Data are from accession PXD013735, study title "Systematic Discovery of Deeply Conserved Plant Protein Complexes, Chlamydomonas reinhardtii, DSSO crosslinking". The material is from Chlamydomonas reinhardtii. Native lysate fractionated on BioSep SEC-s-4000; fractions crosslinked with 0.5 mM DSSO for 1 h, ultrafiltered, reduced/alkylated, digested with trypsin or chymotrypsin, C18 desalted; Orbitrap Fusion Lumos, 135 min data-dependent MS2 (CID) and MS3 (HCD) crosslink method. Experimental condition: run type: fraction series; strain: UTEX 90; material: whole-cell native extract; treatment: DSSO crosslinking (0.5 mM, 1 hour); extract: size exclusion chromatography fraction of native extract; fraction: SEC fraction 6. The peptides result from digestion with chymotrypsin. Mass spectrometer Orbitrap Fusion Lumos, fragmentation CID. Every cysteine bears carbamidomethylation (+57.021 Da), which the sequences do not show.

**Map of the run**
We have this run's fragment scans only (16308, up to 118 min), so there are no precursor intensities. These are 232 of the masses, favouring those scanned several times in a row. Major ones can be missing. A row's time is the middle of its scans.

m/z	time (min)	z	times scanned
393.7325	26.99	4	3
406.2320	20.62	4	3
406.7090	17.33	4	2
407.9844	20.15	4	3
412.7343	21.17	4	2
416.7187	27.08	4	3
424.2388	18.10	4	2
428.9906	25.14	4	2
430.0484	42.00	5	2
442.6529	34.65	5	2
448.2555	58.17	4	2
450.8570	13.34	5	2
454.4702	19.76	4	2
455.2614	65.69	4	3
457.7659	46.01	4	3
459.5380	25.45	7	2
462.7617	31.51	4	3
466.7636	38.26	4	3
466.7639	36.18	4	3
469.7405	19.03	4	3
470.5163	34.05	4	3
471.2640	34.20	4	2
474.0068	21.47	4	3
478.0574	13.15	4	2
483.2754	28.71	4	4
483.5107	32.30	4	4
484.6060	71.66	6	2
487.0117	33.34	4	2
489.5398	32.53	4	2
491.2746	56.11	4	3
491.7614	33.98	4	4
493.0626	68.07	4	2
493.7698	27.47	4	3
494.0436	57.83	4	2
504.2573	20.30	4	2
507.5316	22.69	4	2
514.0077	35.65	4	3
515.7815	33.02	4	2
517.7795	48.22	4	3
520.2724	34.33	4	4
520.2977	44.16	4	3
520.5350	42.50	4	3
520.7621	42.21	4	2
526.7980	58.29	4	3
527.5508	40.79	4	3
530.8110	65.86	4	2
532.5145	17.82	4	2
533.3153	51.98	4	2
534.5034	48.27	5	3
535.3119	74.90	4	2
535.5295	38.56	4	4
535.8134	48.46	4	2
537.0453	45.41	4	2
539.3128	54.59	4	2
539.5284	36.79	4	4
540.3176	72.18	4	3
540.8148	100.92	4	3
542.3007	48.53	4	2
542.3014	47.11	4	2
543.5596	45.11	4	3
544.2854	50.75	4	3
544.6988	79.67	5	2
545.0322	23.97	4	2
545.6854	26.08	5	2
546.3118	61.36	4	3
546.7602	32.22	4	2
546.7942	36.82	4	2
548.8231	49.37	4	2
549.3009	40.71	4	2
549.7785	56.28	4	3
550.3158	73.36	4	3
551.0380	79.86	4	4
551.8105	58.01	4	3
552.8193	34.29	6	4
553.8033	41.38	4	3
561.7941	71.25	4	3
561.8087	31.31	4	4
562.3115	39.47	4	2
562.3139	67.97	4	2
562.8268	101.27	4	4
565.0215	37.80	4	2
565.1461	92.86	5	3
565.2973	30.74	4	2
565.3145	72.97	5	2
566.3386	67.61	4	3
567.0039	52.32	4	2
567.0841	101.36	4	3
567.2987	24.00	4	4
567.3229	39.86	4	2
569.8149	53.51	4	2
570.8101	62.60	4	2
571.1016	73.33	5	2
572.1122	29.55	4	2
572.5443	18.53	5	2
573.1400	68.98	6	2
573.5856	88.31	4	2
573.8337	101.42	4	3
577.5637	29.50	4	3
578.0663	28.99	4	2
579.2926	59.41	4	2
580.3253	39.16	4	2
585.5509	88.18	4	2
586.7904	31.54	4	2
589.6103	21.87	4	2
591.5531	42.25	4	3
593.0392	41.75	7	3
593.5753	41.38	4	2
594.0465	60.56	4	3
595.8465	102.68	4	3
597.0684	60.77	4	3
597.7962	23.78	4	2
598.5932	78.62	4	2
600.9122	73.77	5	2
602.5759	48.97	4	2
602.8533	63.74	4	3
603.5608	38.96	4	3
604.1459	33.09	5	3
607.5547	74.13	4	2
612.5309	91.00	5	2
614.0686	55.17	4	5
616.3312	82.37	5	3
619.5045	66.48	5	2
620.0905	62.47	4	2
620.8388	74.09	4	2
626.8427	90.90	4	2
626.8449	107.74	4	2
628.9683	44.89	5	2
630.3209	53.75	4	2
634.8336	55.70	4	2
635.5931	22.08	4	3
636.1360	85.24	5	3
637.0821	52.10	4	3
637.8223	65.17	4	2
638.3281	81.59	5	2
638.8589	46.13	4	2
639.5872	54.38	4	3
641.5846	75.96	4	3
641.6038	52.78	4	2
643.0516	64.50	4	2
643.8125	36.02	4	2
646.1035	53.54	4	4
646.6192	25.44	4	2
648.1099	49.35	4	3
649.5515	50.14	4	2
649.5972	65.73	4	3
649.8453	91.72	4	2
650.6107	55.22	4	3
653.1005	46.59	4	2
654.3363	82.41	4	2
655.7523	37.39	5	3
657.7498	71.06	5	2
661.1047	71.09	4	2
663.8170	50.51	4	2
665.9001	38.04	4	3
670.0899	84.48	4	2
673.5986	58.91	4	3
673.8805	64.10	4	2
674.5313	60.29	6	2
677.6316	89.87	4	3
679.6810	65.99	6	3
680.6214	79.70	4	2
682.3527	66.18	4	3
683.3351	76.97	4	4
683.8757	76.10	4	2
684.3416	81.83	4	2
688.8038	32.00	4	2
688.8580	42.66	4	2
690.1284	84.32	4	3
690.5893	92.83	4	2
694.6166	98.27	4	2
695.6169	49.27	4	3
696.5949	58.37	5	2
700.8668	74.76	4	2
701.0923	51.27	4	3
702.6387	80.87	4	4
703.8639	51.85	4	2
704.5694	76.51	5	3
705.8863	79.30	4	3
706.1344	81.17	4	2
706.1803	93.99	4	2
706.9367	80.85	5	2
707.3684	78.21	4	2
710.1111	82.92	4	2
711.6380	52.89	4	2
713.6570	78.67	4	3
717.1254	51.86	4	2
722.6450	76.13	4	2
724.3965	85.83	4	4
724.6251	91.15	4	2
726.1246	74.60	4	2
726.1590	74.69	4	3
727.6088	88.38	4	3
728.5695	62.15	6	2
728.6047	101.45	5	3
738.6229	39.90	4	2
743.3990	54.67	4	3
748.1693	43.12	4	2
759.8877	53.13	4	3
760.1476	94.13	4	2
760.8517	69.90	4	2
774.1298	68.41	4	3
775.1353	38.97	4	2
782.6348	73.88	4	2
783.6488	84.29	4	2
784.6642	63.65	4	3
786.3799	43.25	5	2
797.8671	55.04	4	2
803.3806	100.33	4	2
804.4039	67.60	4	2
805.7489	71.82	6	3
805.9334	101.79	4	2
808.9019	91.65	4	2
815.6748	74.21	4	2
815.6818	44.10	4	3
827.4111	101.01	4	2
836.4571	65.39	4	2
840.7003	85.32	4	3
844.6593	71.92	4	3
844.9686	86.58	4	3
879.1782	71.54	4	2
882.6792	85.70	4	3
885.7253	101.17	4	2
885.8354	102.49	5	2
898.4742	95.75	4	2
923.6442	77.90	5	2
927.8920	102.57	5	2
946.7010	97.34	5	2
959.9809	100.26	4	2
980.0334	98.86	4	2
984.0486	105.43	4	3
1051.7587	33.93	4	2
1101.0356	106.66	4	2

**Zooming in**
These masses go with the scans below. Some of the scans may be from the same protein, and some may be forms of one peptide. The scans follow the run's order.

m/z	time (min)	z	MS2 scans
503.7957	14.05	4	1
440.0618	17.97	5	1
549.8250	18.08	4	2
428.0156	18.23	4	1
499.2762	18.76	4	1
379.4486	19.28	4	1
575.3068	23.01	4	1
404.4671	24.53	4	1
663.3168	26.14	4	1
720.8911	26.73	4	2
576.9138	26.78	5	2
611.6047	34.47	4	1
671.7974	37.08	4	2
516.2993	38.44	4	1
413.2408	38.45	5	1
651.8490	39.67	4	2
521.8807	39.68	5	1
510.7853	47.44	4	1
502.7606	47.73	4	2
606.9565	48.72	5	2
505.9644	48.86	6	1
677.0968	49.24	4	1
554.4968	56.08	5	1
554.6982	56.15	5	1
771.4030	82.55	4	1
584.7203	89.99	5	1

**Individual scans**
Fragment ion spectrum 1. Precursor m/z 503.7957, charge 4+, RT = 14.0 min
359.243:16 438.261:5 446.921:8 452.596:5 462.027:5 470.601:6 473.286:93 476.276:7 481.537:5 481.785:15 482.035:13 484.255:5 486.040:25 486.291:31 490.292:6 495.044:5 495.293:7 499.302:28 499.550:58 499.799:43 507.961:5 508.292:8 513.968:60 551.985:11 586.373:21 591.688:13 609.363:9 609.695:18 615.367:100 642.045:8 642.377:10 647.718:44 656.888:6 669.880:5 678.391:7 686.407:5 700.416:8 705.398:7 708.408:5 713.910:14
Fragment ions: 359.24 (y3), 473.29 (y4), 586.37 (y5), 700.42 (y6), 708.41 (y12++), 591.69 (y15+++), 615.37 (y16+++), 647.72 (y17+++), 486.04 (y17++++), 656.89 (b12++), 438.26 (b12+++), 713.91 (b13++), 476.28 (b13+++), 513.97 (b14+++), 551.99 (b15+++), 705.40 (b13-NH3++), 499.30 (precursor-H2O++++), 486.29 (y17++++ M+1), 499.55 (precursor-H2O++++ M+1), 499.80 (precursor-H2O++++ M+2)
Sequences that fit:
1) APATKKTKKTQENINARL, probability 90%
Protein: Ribosomal protein eL8/eL30/eS12/Gadd45 domain-containing protein (CHLRE_10g420750v5, A8ICT1)

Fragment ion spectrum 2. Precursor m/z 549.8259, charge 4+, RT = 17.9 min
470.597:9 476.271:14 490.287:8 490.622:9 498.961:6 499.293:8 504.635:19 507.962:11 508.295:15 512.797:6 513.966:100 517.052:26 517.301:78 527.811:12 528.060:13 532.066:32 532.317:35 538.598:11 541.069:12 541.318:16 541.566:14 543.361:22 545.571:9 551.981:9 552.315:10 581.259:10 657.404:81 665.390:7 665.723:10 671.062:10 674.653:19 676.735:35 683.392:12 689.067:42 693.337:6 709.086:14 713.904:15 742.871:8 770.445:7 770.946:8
Relative to scan 1, the neutral mass is about 184.12 Da heavier. The peaks in common include that scan's b13++, b13+++, b14+++ and b15+++. Moved by the same mass, divided by the ion's charge: scan 1's y3 to 543.36 (y5 here), y4 to 657.40 (y6 here), y16+++ to 676.74 (y18+++ here), y17+++ to 709.09 (y19+++ here), y17++++ to 532.07 (y19++++ here).
Fragment ions: 543.36 (y5), 657.40 (y6), 676.74 (y18+++), 709.09 (y19+++), 532.07 (y19++++), 713.90 (b13++), 476.27 (b13+++), 770.45 (b14++), 513.97 (b14+++), 551.98 (b15+++), 665.39 (b18+++), 689.07 (b19+++), 545.57 (precursor-NH3++++), 532.32 (y19++++ M+1), 552.32 (b15+++ M+1), 665.72 (b18+++ M+1), 770.95 (b14++ M+1)
Sequences that fit:
1) APATKKTKKTQENINARLAL, probability 90%
Protein: Ribosomal protein eL8/eL30/eS12/Gadd45 domain-containing protein (CHLRE_10g420750v5, A8ICT1)

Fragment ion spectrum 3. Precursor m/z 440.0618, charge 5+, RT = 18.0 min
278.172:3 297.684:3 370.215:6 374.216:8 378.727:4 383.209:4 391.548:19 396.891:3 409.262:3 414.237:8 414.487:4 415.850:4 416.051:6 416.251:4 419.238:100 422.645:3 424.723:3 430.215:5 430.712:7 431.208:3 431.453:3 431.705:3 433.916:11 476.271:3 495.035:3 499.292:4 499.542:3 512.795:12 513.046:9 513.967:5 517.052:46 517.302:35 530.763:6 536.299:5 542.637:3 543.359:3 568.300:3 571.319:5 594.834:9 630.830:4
Same neutral mass as scan 2, at another charge and at about the same time. The peaks in common include scan 2's b13+++, b14+++ and y5.
Fragment ions: 543.36 (y5), 571.32 (y10++), 476.27 (b13+++), 513.97 (b14+++)
Sequences that fit:
1) APATKKTKKTQENINARLAL, probability 60%
Protein: Ribosomal protein eL8/eL30/eS12/Gadd45 domain-containing protein (CHLRE_10g420750v5, A8ICT1), if the peptide is right

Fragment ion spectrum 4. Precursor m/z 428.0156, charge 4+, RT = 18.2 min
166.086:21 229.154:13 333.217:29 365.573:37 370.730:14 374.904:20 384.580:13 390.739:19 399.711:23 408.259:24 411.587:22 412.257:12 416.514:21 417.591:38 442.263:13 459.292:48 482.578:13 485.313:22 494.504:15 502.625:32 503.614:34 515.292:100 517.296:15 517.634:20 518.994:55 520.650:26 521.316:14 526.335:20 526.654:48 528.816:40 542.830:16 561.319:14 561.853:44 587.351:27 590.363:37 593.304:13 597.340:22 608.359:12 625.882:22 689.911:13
Fragment ions: 459.29 (y4), 587.35 (y6), 542.83 (y12++), 485.31 (y15+++), 518.99 (y16+++), 526.34 (b11++), 561.85 (b12++), 374.90 (b12+++), 590.36 (b13++), 625.88 (b14++), 417.59 (b14+++), 689.91 (b15++), 526.65 (b17+++), 442.26 (y4-NH3)
Sequences that fit:
1) GPTIKKGAKAVAGAQKAL, probability 99%
Protein: Chitinase (CHLRE_10g458350v5, A0A2K3DBP7)

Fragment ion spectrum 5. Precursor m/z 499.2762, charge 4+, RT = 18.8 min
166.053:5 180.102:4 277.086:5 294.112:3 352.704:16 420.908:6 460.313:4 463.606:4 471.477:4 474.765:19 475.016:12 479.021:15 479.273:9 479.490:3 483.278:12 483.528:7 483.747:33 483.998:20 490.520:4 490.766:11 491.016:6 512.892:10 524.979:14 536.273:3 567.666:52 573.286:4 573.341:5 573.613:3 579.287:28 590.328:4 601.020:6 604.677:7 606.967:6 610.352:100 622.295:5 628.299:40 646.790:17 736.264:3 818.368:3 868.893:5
Fragment ions: 166.05 (y1), 294.11 (y2), 463.61 (b13+++), 524.98 (b15+++), 567.67 (b16+++), 610.35 (b17+++), 277.09 (y2-NH3), 483.28 (precursor-CH4SO++++), 483.53 (precursor-CH4SO++++ M+1)
Sequences that fit:
1) KAKGKITPEINAHLAQQM(+15.99), probability 40%
Protein: ATP synthase subunit alpha (atpA, Q96550), if the peptide is right

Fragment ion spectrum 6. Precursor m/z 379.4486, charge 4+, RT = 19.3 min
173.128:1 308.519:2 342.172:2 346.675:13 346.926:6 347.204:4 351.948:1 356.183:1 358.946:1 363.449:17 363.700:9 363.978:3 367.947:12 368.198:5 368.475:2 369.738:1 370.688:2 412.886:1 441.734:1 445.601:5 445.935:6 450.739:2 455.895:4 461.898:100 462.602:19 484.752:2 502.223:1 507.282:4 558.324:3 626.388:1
Fragment ions: 450.74 (y8++), 507.28 (y9++), 502.22 (b4), 356.18 (b9+++), 412.89 (b11+++), 461.90 (b12+++), 441.73 (y8-H2O++), 363.45 (precursor-CH4SO++++), 363.70 (precursor-CH4SO++++ M+1)
Sequences that fit:
1) RESEITHGRVAM(+15.99)L, probability 90%
Protein: Light-harvesting complex stress-related protein 1, chloroplastic (LHCSR1, P93664) (or a close relative)

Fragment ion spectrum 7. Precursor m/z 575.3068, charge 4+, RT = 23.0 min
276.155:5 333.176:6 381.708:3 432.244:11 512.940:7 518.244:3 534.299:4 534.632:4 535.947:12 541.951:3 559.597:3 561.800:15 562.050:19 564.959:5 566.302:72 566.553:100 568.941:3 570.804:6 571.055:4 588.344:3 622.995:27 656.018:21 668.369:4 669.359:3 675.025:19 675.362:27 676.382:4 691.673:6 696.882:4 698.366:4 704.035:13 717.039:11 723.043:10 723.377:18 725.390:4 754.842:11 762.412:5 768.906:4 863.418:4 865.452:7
Fragment ions: 276.16 (y3), 333.18 (y4), 432.24 (y5), 588.34 (y6), 762.41 (y8), 381.71 (y8++), 668.37 (b12++), 696.88 (b13++), 725.39 (b14++), 768.91 (b15++), 512.94 (b15+++), 541.95 (b16+++), 623.00 (b18+++), 656.02 (b19+++), 675.03 (b20+++), 704.04 (b21+++), 723.04 (b22+++), 570.80 (precursor-H2O++++), 571.06 (precursor-NH3++++), 675.36 (b20+++ M+1), 723.38 (b22+++ M+1)
Sequences that fit:
1) VARPICQRPVSAGGSSSRVGSGL, probability 99%
Protein: Chitinase (CHLRE_10g458350v5, A0A2K3DBP7)

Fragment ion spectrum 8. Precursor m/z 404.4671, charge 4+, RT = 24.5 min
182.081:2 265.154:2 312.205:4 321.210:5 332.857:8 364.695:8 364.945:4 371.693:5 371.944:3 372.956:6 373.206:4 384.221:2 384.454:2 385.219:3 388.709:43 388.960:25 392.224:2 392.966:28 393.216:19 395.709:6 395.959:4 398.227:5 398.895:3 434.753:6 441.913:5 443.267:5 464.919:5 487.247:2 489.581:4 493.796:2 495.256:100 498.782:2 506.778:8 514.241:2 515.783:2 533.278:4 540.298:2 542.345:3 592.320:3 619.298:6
Fragment ions: 619.30 (y5), 385.22 (b6++), 434.75 (b7++), 498.78 (b8++), 332.86 (b8+++), 441.91 (b11+++), 495.26 (b12+++)
Sequences that fit:
1) RLRVEDVQGRNCL, probability 85%
Protein: Small ribosomal subunit protein eS1 (CHLREDRAFT_168484, A8HS48)

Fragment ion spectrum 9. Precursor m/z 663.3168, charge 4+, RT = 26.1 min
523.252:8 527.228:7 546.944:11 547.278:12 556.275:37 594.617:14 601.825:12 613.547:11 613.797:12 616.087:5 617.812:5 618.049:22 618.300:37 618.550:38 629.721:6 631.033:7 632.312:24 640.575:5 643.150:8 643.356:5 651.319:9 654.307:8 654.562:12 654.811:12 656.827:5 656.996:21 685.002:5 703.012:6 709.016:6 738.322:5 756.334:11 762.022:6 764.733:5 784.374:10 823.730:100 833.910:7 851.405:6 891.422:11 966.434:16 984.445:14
Fragment ions: 527.23 (y4), 756.33 (y7), 984.45 (y9), 784.37 (b15++), 523.25 (b15+++), 833.91 (b16++), 556.28 (b16+++), 891.42 (b17++), 594.62 (b17+++), 632.31 (b18+++), 651.32 (b19+++), 685.00 (b20+++), 762.02 (b22+++), 823.73 (b24+++), 738.32 (y7-H2O), 851.41 (y8-H2O), 966.43 (y9-H2O)
Sequences that fit:
1) AM(+15.99)LAKTGVHHYGGNNVDLGTACGKY, probability 90%
Protein: Ribosomal protein eL8/eL30/eS12/Gadd45 domain-containing protein (CHLRE_10g420750v5, A8ICT1)

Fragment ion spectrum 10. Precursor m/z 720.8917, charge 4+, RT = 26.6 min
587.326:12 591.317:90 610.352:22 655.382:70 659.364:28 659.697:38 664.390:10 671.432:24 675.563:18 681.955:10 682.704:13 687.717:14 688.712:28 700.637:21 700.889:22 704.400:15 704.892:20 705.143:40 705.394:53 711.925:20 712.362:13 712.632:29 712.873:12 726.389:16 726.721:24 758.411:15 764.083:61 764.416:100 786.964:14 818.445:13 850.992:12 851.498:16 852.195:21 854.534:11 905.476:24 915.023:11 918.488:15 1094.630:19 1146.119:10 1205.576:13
Fragment ions: 591.32 (y5), 704.40 (y6), 818.45 (y7), 905.48 (y8), 786.96 (b15++), 850.99 (b16++), 915.02 (b17++), 610.35 (b17+++), 659.36 (b18+++), 726.39 (b20+++), 764.08 (b21+++), 704.89 (precursor-CH4SO++++), 659.70 (b18+++ M+1), 705.14 (precursor-CH4SO++++ M+1), 705.39 (precursor-CH4SO++++ M+2), 726.72 (b20+++ M+1), 764.42 (b21+++ M+1), 851.50 (b16++ M+1)
Sequences that fit:
1) KAKGKITPEINAHLAQQM(+15.99)SNLPVM(+15.99)TK, probability 90%
Protein: ATP synthase subunit alpha (atpA, Q96550)

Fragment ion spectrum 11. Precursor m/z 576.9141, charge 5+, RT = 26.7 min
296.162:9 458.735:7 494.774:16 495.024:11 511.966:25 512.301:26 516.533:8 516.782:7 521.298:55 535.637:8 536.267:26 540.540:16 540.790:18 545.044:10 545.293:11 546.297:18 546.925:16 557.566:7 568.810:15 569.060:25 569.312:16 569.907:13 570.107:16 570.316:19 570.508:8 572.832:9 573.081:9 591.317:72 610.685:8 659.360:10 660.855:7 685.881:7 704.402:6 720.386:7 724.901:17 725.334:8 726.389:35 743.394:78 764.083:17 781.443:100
The same neutral mass as scan 10, at another charge and at about the same time. The peaks in common include that scan's b18+++, b20+++, b21+++, y5 and y6.
Fragment ions: 591.32 (y5), 296.16 (y5++), 704.40 (y6), 659.36 (b18+++), 726.39 (b20+++), 764.08 (b21+++)
Sequences that fit:
1) KAKGKITPEINAHLAQQM(+15.99)SNLPVM(+15.99)TK, probability 60%
Protein: ATP synthase subunit alpha (atpA, Q96550), if the peptide is right

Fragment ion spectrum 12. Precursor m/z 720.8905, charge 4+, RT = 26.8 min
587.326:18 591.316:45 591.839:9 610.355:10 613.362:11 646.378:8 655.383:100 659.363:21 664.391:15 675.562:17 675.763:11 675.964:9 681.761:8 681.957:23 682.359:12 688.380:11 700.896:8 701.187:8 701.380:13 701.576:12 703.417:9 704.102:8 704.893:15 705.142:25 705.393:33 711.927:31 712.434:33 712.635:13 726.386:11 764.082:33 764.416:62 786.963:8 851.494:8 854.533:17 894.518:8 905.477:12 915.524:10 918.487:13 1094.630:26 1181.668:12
Same precursor as scan 10 and at about the same time. Shared peaks include scan 10's b15++, b17+++, b18+++, b20+++, b21+++, y5 and y8.
Fragment ions: 591.32 (y5), 905.48 (y8), 786.96 (b15++), 610.36 (b17+++), 659.36 (b18+++), 688.38 (b19+++), 726.39 (b20+++), 764.08 (b21+++), 704.89 (precursor-CH4SO++++), 705.14 (precursor-CH4SO++++ M+1), 705.39 (precursor-CH4SO++++ M+2), 764.42 (b21+++ M+1)
Sequences that fit:
1) KAKGKITPEINAHLAQQM(+15.99)SNLPVM(+15.99)TK, probability 60%
Protein: ATP synthase subunit alpha (atpA, Q96550), if the peptide is right

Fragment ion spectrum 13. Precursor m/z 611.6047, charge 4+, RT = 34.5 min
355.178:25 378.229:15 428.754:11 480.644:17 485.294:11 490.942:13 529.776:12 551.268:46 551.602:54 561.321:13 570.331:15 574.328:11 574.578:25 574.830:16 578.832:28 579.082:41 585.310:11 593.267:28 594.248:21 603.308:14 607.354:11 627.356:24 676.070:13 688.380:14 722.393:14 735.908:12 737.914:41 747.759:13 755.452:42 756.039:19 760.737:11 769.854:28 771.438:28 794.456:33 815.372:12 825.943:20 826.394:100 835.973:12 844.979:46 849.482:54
Fragment ions: 688.38 (y13++), 737.91 (y14++), 794.46 (y15++), 844.98 (y16++), 570.33 (b5), 627.36 (b6), 755.45 (b7), 378.23 (b7++), 428.75 (b8++), 485.29 (b9++), 747.76 (b21+++), 771.44 (b22+++), 835.97 (y16-H2O++), 607.35 (precursor-NH3++++)
Sequences that fit:
1) TVRNVGKTLVTRTQGTKIASEAL, probability 90%
Protein: Small ribosomal subunit protein eS1 (CHLREDRAFT_168484, A8HS48)

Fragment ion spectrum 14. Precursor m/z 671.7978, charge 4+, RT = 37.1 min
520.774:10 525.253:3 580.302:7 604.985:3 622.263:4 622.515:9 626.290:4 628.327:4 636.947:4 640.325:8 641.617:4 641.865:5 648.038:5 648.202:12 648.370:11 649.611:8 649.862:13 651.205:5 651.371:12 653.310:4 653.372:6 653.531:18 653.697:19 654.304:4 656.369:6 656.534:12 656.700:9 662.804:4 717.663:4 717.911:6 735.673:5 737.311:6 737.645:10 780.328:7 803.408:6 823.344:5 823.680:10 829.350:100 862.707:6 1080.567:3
Fragment ions: 636.95 (y17+++), 737.31 (y20+++), 780.33 (y21+++), 829.35 (y22+++), 622.26 (y22++++), 622.52 (y22++++ M+1), 737.65 (y20+++ M+1)
Sequences that fit:
1) VVFEGEDDKASGRPGM(+15.99)PSEDM(+15.99)GRW, probability 45%
Protein: valine--tRNA ligase (CHLRE_12g537100v5, A0A2K3D577), if the peptide is right

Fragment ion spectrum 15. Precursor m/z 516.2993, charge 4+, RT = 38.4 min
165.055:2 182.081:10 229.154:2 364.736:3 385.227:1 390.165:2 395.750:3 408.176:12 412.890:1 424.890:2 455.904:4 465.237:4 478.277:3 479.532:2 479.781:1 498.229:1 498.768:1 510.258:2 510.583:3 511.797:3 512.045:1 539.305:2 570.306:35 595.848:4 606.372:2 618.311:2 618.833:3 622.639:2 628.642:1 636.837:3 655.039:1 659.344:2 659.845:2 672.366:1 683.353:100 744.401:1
Fragment ions: 478.28 (y4), 606.37 (y5), 395.75 (y7++), 539.31 (y10++), 595.85 (y11++), 655.04 (y18+++), 744.40 (b7), 672.37 (b13++), 511.80 (precursor-H2O++++), 512.05 (precursor-NH3++++)
Sequences that fit:
1) VTRTQGTKIASEALKGRVF, probability 90%
Protein: Small ribosomal subunit protein eS1 (CHLREDRAFT_168484, A8HS48)

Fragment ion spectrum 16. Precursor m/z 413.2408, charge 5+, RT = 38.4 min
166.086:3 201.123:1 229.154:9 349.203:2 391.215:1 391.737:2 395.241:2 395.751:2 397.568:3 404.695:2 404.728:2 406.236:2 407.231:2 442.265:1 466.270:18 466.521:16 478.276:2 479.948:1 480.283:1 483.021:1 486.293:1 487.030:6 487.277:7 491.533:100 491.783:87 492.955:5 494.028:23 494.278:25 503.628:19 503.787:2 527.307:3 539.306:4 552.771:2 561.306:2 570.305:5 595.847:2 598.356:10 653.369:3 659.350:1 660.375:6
The same neutral mass as scan 15, in a different charge state and at about the same time. The peaks in common include that scan's y4, y7++, y10++ and y11++.
Fragment ions: 166.09 (y1), 478.28 (y4), 395.75 (y7++), 503.79 (y9++), 539.31 (y10++), 595.85 (y11++), 397.57 (y11+++), 492.96 (y14+++), 201.12 (b2)
Sequences that fit:
1) VTRTQGTKIASEALKGRVF, probability 90%
Protein: Small ribosomal subunit protein eS1 (CHLREDRAFT_168484, A8HS48)

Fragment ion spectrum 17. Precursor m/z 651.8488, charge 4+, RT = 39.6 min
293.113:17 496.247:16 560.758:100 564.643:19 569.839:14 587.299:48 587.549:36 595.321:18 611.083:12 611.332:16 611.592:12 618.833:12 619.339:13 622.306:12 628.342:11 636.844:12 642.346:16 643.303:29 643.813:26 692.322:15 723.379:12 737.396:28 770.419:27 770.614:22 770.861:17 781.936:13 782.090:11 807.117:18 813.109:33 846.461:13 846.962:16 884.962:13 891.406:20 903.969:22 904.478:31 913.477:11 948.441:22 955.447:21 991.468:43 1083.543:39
Fragment ions: 496.25 (y4), 595.32 (y5), 723.38 (y6), 781.94 (y13++), 846.46 (y14++), 564.64 (y14+++), 903.97 (y15++), 913.48 (b8), 884.96 (b15++), 846.96 (y14++ M+1), 904.48 (y15++ M+1)
Sequences that fit:
1) RPSKTEVDEDIVRDKLQVGRTY, probability 90%
Protein: Chitinase (CHLRE_10g458350v5, A0A2K3DBP7)

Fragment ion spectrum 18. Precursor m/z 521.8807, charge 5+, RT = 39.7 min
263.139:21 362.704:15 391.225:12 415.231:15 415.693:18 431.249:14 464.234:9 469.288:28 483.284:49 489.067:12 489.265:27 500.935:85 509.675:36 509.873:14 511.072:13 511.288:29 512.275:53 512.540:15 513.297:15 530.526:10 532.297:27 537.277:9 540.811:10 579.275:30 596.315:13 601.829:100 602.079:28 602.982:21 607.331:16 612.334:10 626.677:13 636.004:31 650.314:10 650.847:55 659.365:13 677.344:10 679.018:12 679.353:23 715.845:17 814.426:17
Fragment ions: 483.28 (y12+++), 602.98 (y15+++), 636.00 (y16+++), 679.02 (y17+++), 469.29 (b4), 579.28 (b10++), 659.37 (y11-NH3++), 679.35 (y17+++ M+1)
Sequences that fit:
1) RPSKTEVDEDIVRDKLQVGRTY with an M+1 precursor, probability 60%
Protein: Chitinase (CHLRE_10g458350v5, A0A2K3DBP7), if the peptide is right

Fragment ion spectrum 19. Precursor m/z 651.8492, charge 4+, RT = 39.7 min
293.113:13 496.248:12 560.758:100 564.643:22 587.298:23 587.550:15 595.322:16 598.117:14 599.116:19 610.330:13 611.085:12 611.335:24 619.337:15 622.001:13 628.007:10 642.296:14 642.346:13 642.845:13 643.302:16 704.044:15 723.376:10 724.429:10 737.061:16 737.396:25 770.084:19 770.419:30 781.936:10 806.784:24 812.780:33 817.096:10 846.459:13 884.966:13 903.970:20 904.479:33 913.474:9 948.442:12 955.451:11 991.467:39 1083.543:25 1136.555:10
The same precursor as scan 17 and at about the same time. Shared peaks include scan 17's b15++, y4, y5, y6, y13++, y14++, y14+++ and y15++.
Fragment ions: 496.25 (y4), 595.32 (y5), 723.38 (y6), 724.43 (y12++), 781.94 (y13++), 846.46 (y14++), 564.64 (y14+++), 903.97 (y15++), 913.47 (b8), 884.97 (b15++), 628.01 (b16+++), 904.48 (y15++ M+1)
Sequences that fit:
1) RPSKTEVDEDIVRDKLQVGRTY, probability 90%
Protein: Chitinase (CHLRE_10g458350v5, A0A2K3DBP7)

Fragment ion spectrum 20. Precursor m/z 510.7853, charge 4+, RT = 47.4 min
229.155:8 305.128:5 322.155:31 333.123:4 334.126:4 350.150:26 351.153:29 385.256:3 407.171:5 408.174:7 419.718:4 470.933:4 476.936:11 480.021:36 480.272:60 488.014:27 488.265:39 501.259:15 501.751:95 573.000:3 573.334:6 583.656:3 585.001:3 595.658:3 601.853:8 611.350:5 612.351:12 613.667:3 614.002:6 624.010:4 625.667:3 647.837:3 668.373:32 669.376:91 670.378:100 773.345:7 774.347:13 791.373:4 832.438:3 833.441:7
Fragment ions: 601.85 (y10++), 476.94 (y12+++), 624.01 (y16+++), 419.72 (b8++)
Sequences that fit:
1) GLKPTDPEELKTLQTKEL, probability 60%
Protein: Light-harvesting complex stress-related protein 1, chloroplastic (LHCSR1, P93664), if the peptide is right

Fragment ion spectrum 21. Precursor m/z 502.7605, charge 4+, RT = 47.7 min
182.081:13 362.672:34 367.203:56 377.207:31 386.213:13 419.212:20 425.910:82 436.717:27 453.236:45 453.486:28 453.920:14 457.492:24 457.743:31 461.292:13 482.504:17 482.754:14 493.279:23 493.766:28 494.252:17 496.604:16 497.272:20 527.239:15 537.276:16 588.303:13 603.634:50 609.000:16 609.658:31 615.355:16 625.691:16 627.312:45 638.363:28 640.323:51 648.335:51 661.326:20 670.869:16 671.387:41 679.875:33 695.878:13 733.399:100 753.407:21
Fragment ions: 182.08 (y1), 661.33 (y11++), 603.63 (y15+++), 627.31 (y16+++), 609.66 (b16+++)
Sequences that fit:
1) KAPKFDITKLM(+15.99)EVHGDY, probability 90%
Protein: Small ribosomal subunit protein eS1 (CHLREDRAFT_168484, A8HS48)

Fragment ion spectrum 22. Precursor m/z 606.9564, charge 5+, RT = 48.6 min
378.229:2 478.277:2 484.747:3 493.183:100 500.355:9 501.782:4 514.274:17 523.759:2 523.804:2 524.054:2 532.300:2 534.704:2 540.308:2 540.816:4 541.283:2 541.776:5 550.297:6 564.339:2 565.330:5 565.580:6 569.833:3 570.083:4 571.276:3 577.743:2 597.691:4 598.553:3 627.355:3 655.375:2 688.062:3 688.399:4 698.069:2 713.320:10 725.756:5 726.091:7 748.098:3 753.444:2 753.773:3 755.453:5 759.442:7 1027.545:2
Relative to scan 13, the neutral mass is about 587.36 Da heavier. Shared peaks include scan 13's b6, b7 and b7++.
Fragment ions: 478.28 (y4), 688.06 (y19+++), 725.76 (y20+++), 759.44 (y21+++), 627.36 (b6), 755.45 (b7), 378.23 (b7++), 688.40 (y19+++ M+1), 726.09 (y20+++ M+1)
Sequences that fit:
1) TVRNVGKTLVTRTQGTKIASEALKGRVF, probability 60%
Protein: Small ribosomal subunit protein eS1 (CHLREDRAFT_168484, A8HS48), if the peptide is right

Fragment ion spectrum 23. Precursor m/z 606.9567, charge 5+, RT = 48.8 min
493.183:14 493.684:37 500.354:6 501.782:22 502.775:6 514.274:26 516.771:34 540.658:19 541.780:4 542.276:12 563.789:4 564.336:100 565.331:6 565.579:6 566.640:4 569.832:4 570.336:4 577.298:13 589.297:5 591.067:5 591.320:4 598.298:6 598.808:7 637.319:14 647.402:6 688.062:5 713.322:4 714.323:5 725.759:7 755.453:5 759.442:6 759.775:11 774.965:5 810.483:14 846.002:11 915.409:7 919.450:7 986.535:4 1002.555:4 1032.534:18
Fragment ions: 688.06 (y19+++), 725.76 (y20+++), 759.44 (y21+++), 570.34 (b5), 755.45 (b7), 759.78 (y21+++ M+1)
Sequences that fit:
1) TVRNVGKTLVTRTQGTKIASEALKGRVF, probability 60%
Protein: Small ribosomal subunit protein eS1 (CHLREDRAFT_168484, A8HS48), if the peptide is right

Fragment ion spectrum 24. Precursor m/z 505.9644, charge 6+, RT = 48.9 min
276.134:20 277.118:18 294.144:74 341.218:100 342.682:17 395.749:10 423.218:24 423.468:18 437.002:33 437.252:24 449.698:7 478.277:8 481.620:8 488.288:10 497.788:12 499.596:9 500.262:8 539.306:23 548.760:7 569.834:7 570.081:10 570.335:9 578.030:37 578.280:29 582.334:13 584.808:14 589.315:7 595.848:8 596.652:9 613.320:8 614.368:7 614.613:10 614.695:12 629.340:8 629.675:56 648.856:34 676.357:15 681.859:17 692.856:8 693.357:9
Relative to scan 15, this peptide measures about 968.57 Da heavier. Recurring here: scan 15's y4, y7++, y10++ and y11++.
Fragment ions: 478.28 (y4), 395.75 (y7++), 539.31 (y10++), 595.85 (y11++), 570.34 (b5)
Sequences that fit:
1) TVRNVGKTLVTRTQGTKIASEALKGRVF, probability 60%
Protein: Small ribosomal subunit protein eS1 (CHLREDRAFT_168484, A8HS48), if the peptide is right

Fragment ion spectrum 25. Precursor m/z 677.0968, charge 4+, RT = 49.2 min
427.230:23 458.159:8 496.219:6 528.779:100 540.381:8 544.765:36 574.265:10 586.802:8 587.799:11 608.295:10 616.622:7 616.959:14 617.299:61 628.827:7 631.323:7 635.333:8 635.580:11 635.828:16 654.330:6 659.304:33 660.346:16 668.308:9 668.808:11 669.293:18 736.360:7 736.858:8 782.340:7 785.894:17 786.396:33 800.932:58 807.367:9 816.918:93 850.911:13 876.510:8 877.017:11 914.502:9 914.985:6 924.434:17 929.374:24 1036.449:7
Fragment ions: nothing assigned
Sequences that fit: unidentified

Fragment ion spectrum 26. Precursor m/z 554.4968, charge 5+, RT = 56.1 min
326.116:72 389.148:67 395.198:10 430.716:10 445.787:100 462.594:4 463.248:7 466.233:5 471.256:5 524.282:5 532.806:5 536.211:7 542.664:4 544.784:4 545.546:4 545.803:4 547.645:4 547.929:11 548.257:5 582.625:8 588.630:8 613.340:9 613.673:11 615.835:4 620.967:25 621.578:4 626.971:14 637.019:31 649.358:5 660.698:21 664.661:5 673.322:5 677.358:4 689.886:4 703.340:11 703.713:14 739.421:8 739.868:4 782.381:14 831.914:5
Fragment ions: 445.79 (y7++), 613.34 (y15+++), 637.02 (y16+++), 660.70 (y17+++), 703.71 (y18+++), 395.20 (b7++), 430.72 (b8++), 466.23 (b9++), 782.38 (b14++), 831.91 (b15++), 588.63 (b16+++), 626.97 (b17+++), 613.67 (y15+++ M+1)
Sequences that fit:
1) KQAFGQEAATRLDM(+15.99)VTDPRVRHIL, probability 90%
Protein: Rubisco LSMT substrate-binding domain-containing protein (CHLRE_09g388500v5, A0A2K3DDP1)

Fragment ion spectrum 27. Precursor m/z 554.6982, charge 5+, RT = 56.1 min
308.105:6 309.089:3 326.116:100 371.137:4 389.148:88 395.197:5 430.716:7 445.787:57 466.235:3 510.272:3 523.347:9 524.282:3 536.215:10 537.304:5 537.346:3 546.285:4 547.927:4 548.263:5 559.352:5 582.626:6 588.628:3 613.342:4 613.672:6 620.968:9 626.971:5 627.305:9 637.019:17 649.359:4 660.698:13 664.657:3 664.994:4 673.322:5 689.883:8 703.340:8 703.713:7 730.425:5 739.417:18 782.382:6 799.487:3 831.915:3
Fragment ions: 445.79 (y7++), 613.34 (y15+++), 637.02 (y16+++), 660.70 (y17+++), 703.71 (y18+++), 395.20 (b7++), 430.72 (b8++), 466.24 (b9++), 782.38 (b14++), 831.92 (b15++), 588.63 (b16+++), 626.97 (b17+++), 613.67 (y15+++ M+1), 627.31 (b17+++ M+1)
Sequences that fit:
1) KQAFGQEAATRLDM(+15.99)VTDPRVRHIL with an M+1 precursor, probability 90%
Protein: Rubisco LSMT substrate-binding domain-containing protein (CHLRE_09g388500v5, A0A2K3DDP1)

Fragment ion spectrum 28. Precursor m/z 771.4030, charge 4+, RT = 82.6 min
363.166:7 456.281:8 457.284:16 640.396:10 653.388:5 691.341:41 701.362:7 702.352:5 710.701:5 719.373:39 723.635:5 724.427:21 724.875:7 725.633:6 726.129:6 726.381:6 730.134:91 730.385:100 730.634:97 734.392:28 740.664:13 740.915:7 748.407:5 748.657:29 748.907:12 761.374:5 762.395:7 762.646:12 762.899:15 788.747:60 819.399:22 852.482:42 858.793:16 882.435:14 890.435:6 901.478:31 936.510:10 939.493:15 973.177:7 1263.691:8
Fragment ions: 719.37 (y6), 882.44 (y7), 734.39 (b20+++), 788.75 (b21+++), 858.79 (b23+++), 901.48 (b24+++), 939.49 (b25+++), 973.18 (b26+++), 363.17 (y3-H2O), 701.36 (y6-H2O), 702.35 (y6-NH3), 890.44 (y15-H2O++)
Sequences that fit:
1) VAKFIPESIGKDIEKSCQGIYPLQNTF, probability 60%
Protein: Small ribosomal subunit protein eS1 (CHLREDRAFT_168484, A8HS48), if the peptide is right

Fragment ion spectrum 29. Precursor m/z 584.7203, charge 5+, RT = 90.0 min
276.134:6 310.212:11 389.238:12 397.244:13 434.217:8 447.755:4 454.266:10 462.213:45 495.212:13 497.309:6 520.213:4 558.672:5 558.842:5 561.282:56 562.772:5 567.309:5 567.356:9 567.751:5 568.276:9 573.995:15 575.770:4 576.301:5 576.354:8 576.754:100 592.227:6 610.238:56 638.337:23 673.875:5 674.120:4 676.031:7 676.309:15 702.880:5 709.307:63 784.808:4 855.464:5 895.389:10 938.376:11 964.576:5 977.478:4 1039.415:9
Fragment ions: 638.34 (y16+++), 676.03 (y17+++), 447.76 (b8++)
Sequences that fit:
1) LDKVPVNQITACEDVILKHVDPRLF, probability 60%
Protein: ATP synthase subunit alpha (atpA, Q96550), if the peptide is right

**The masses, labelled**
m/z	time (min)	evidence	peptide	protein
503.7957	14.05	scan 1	APATKKTKKTQENINARL	Ribosomal protein eL8/eL30/eS12/Gadd45 domain-containing protein (A8ICT1)
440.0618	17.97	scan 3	APATKKTKKTQENINARLAL (uncertain)	Ribosomal protein eL8/eL30/eS12/Gadd45 domain-containing protein (A8ICT1), if the peptide is right
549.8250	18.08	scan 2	APATKKTKKTQENINARLAL	Ribosomal protein eL8/eL30/eS12/Gadd45 domain-containing protein (A8ICT1)
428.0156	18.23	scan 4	GPTIKKGAKAVAGAQKAL	Chitinase (A0A2K3DBP7)
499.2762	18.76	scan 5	KAKGKITPEINAHLAQQM(+15.99) (only a guess)	atpA, if the peptide is right
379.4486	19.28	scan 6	RESEITHGRVAM(+15.99)L	LHCSR1 (or a close relative)
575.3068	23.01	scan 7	VARPICQRPVSAGGSSSRVGSGL	Chitinase (A0A2K3DBP7)
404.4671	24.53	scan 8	RLRVEDVQGRNCL	CHLREDRAFT_168484
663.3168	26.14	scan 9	AM(+15.99)LAKTGVHHYGGNNVDLGTACGKY	Ribosomal protein eL8/eL30/eS12/Gadd45 domain-containing protein (A8ICT1)
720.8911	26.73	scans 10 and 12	KAKGKITPEINAHLAQQM(+15.99)SNLPVM(+15.99)TK	atpA
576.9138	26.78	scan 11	KAKGKITPEINAHLAQQM(+15.99)SNLPVM(+15.99)TK (uncertain)	atpA, if the peptide is right
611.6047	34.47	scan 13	TVRNVGKTLVTRTQGTKIASEAL	CHLREDRAFT_168484
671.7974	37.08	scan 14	VVFEGEDDKASGRPGM(+15.99)PSEDM(+15.99)GRW (only a guess)	valine--tRNA ligase (A0A2K3D577), if the peptide is right
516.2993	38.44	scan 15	VTRTQGTKIASEALKGRVF	CHLREDRAFT_168484
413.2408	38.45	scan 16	VTRTQGTKIASEALKGRVF	CHLREDRAFT_168484
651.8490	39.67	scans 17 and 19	RPSKTEVDEDIVRDKLQVGRTY	Chitinase (A0A2K3DBP7)
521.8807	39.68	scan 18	RPSKTEVDEDIVRDKLQVGRTY with an M+1 precursor (uncertain)	Chitinase (A0A2K3DBP7), if the peptide is right
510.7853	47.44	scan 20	GLKPTDPEELKTLQTKEL (uncertain)	LHCSR1, if the peptide is right
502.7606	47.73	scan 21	KAPKFDITKLM(+15.99)EVHGDY	CHLREDRAFT_168484
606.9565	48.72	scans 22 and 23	TVRNVGKTLVTRTQGTKIASEALKGRVF (uncertain)	CHLREDRAFT_168484, if the peptide is right
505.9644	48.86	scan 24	TVRNVGKTLVTRTQGTKIASEALKGRVF (uncertain)	CHLREDRAFT_168484, if the peptide is right
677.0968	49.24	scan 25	not assigned	-
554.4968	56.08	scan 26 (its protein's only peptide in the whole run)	KQAFGQEAATRLDM(+15.99)VTDPRVRHIL	Rubisco LSMT substrate-binding domain-containing protein (A0A2K3DDP1) (rests on one peptide)
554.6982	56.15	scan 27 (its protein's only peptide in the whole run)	KQAFGQEAATRLDM(+15.99)VTDPRVRHIL with an M+1 precursor	Rubisco LSMT substrate-binding domain-containing protein (A0A2K3DDP1) (rests on one peptide)
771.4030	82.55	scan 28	VAKFIPESIGKDIEKSCQGIYPLQNTF (uncertain)	CHLREDRAFT_168484, if the peptide is right
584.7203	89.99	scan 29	LDKVPVNQITACEDVILKHVDPRLF (uncertain)	atpA, if the peptide is right

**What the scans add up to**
- Scans 1, 2 and 9: 3 peptides of Ribosomal protein eL8/eL30/eS12/Gadd45 domain-containing protein (CHLRE_10g420750v5, A8ICT1). These scans cover residues 2-21 and 65-89 of its 110 residues. Scan 3 may belong here too.
- Scans 4, 7, 17 and 19: 3 peptides of Chitinase (CHLRE_10g458350v5, A0A2K3DBP7). These scans cover residues 4107-4129, 6696-6717 and 7489-7506 of its 9051 residues. Scan 18 may belong here too.
- Scans 8, 13, 15, 16 and 21: 4 peptides of Small ribosomal subunit protein eS1 (CHLREDRAFT_168484, A8HS48). These scans cover residues 39-66, 85-97 and 219-235 of its 259 residues. Scans 22, 23, 24 and 28 may belong here too.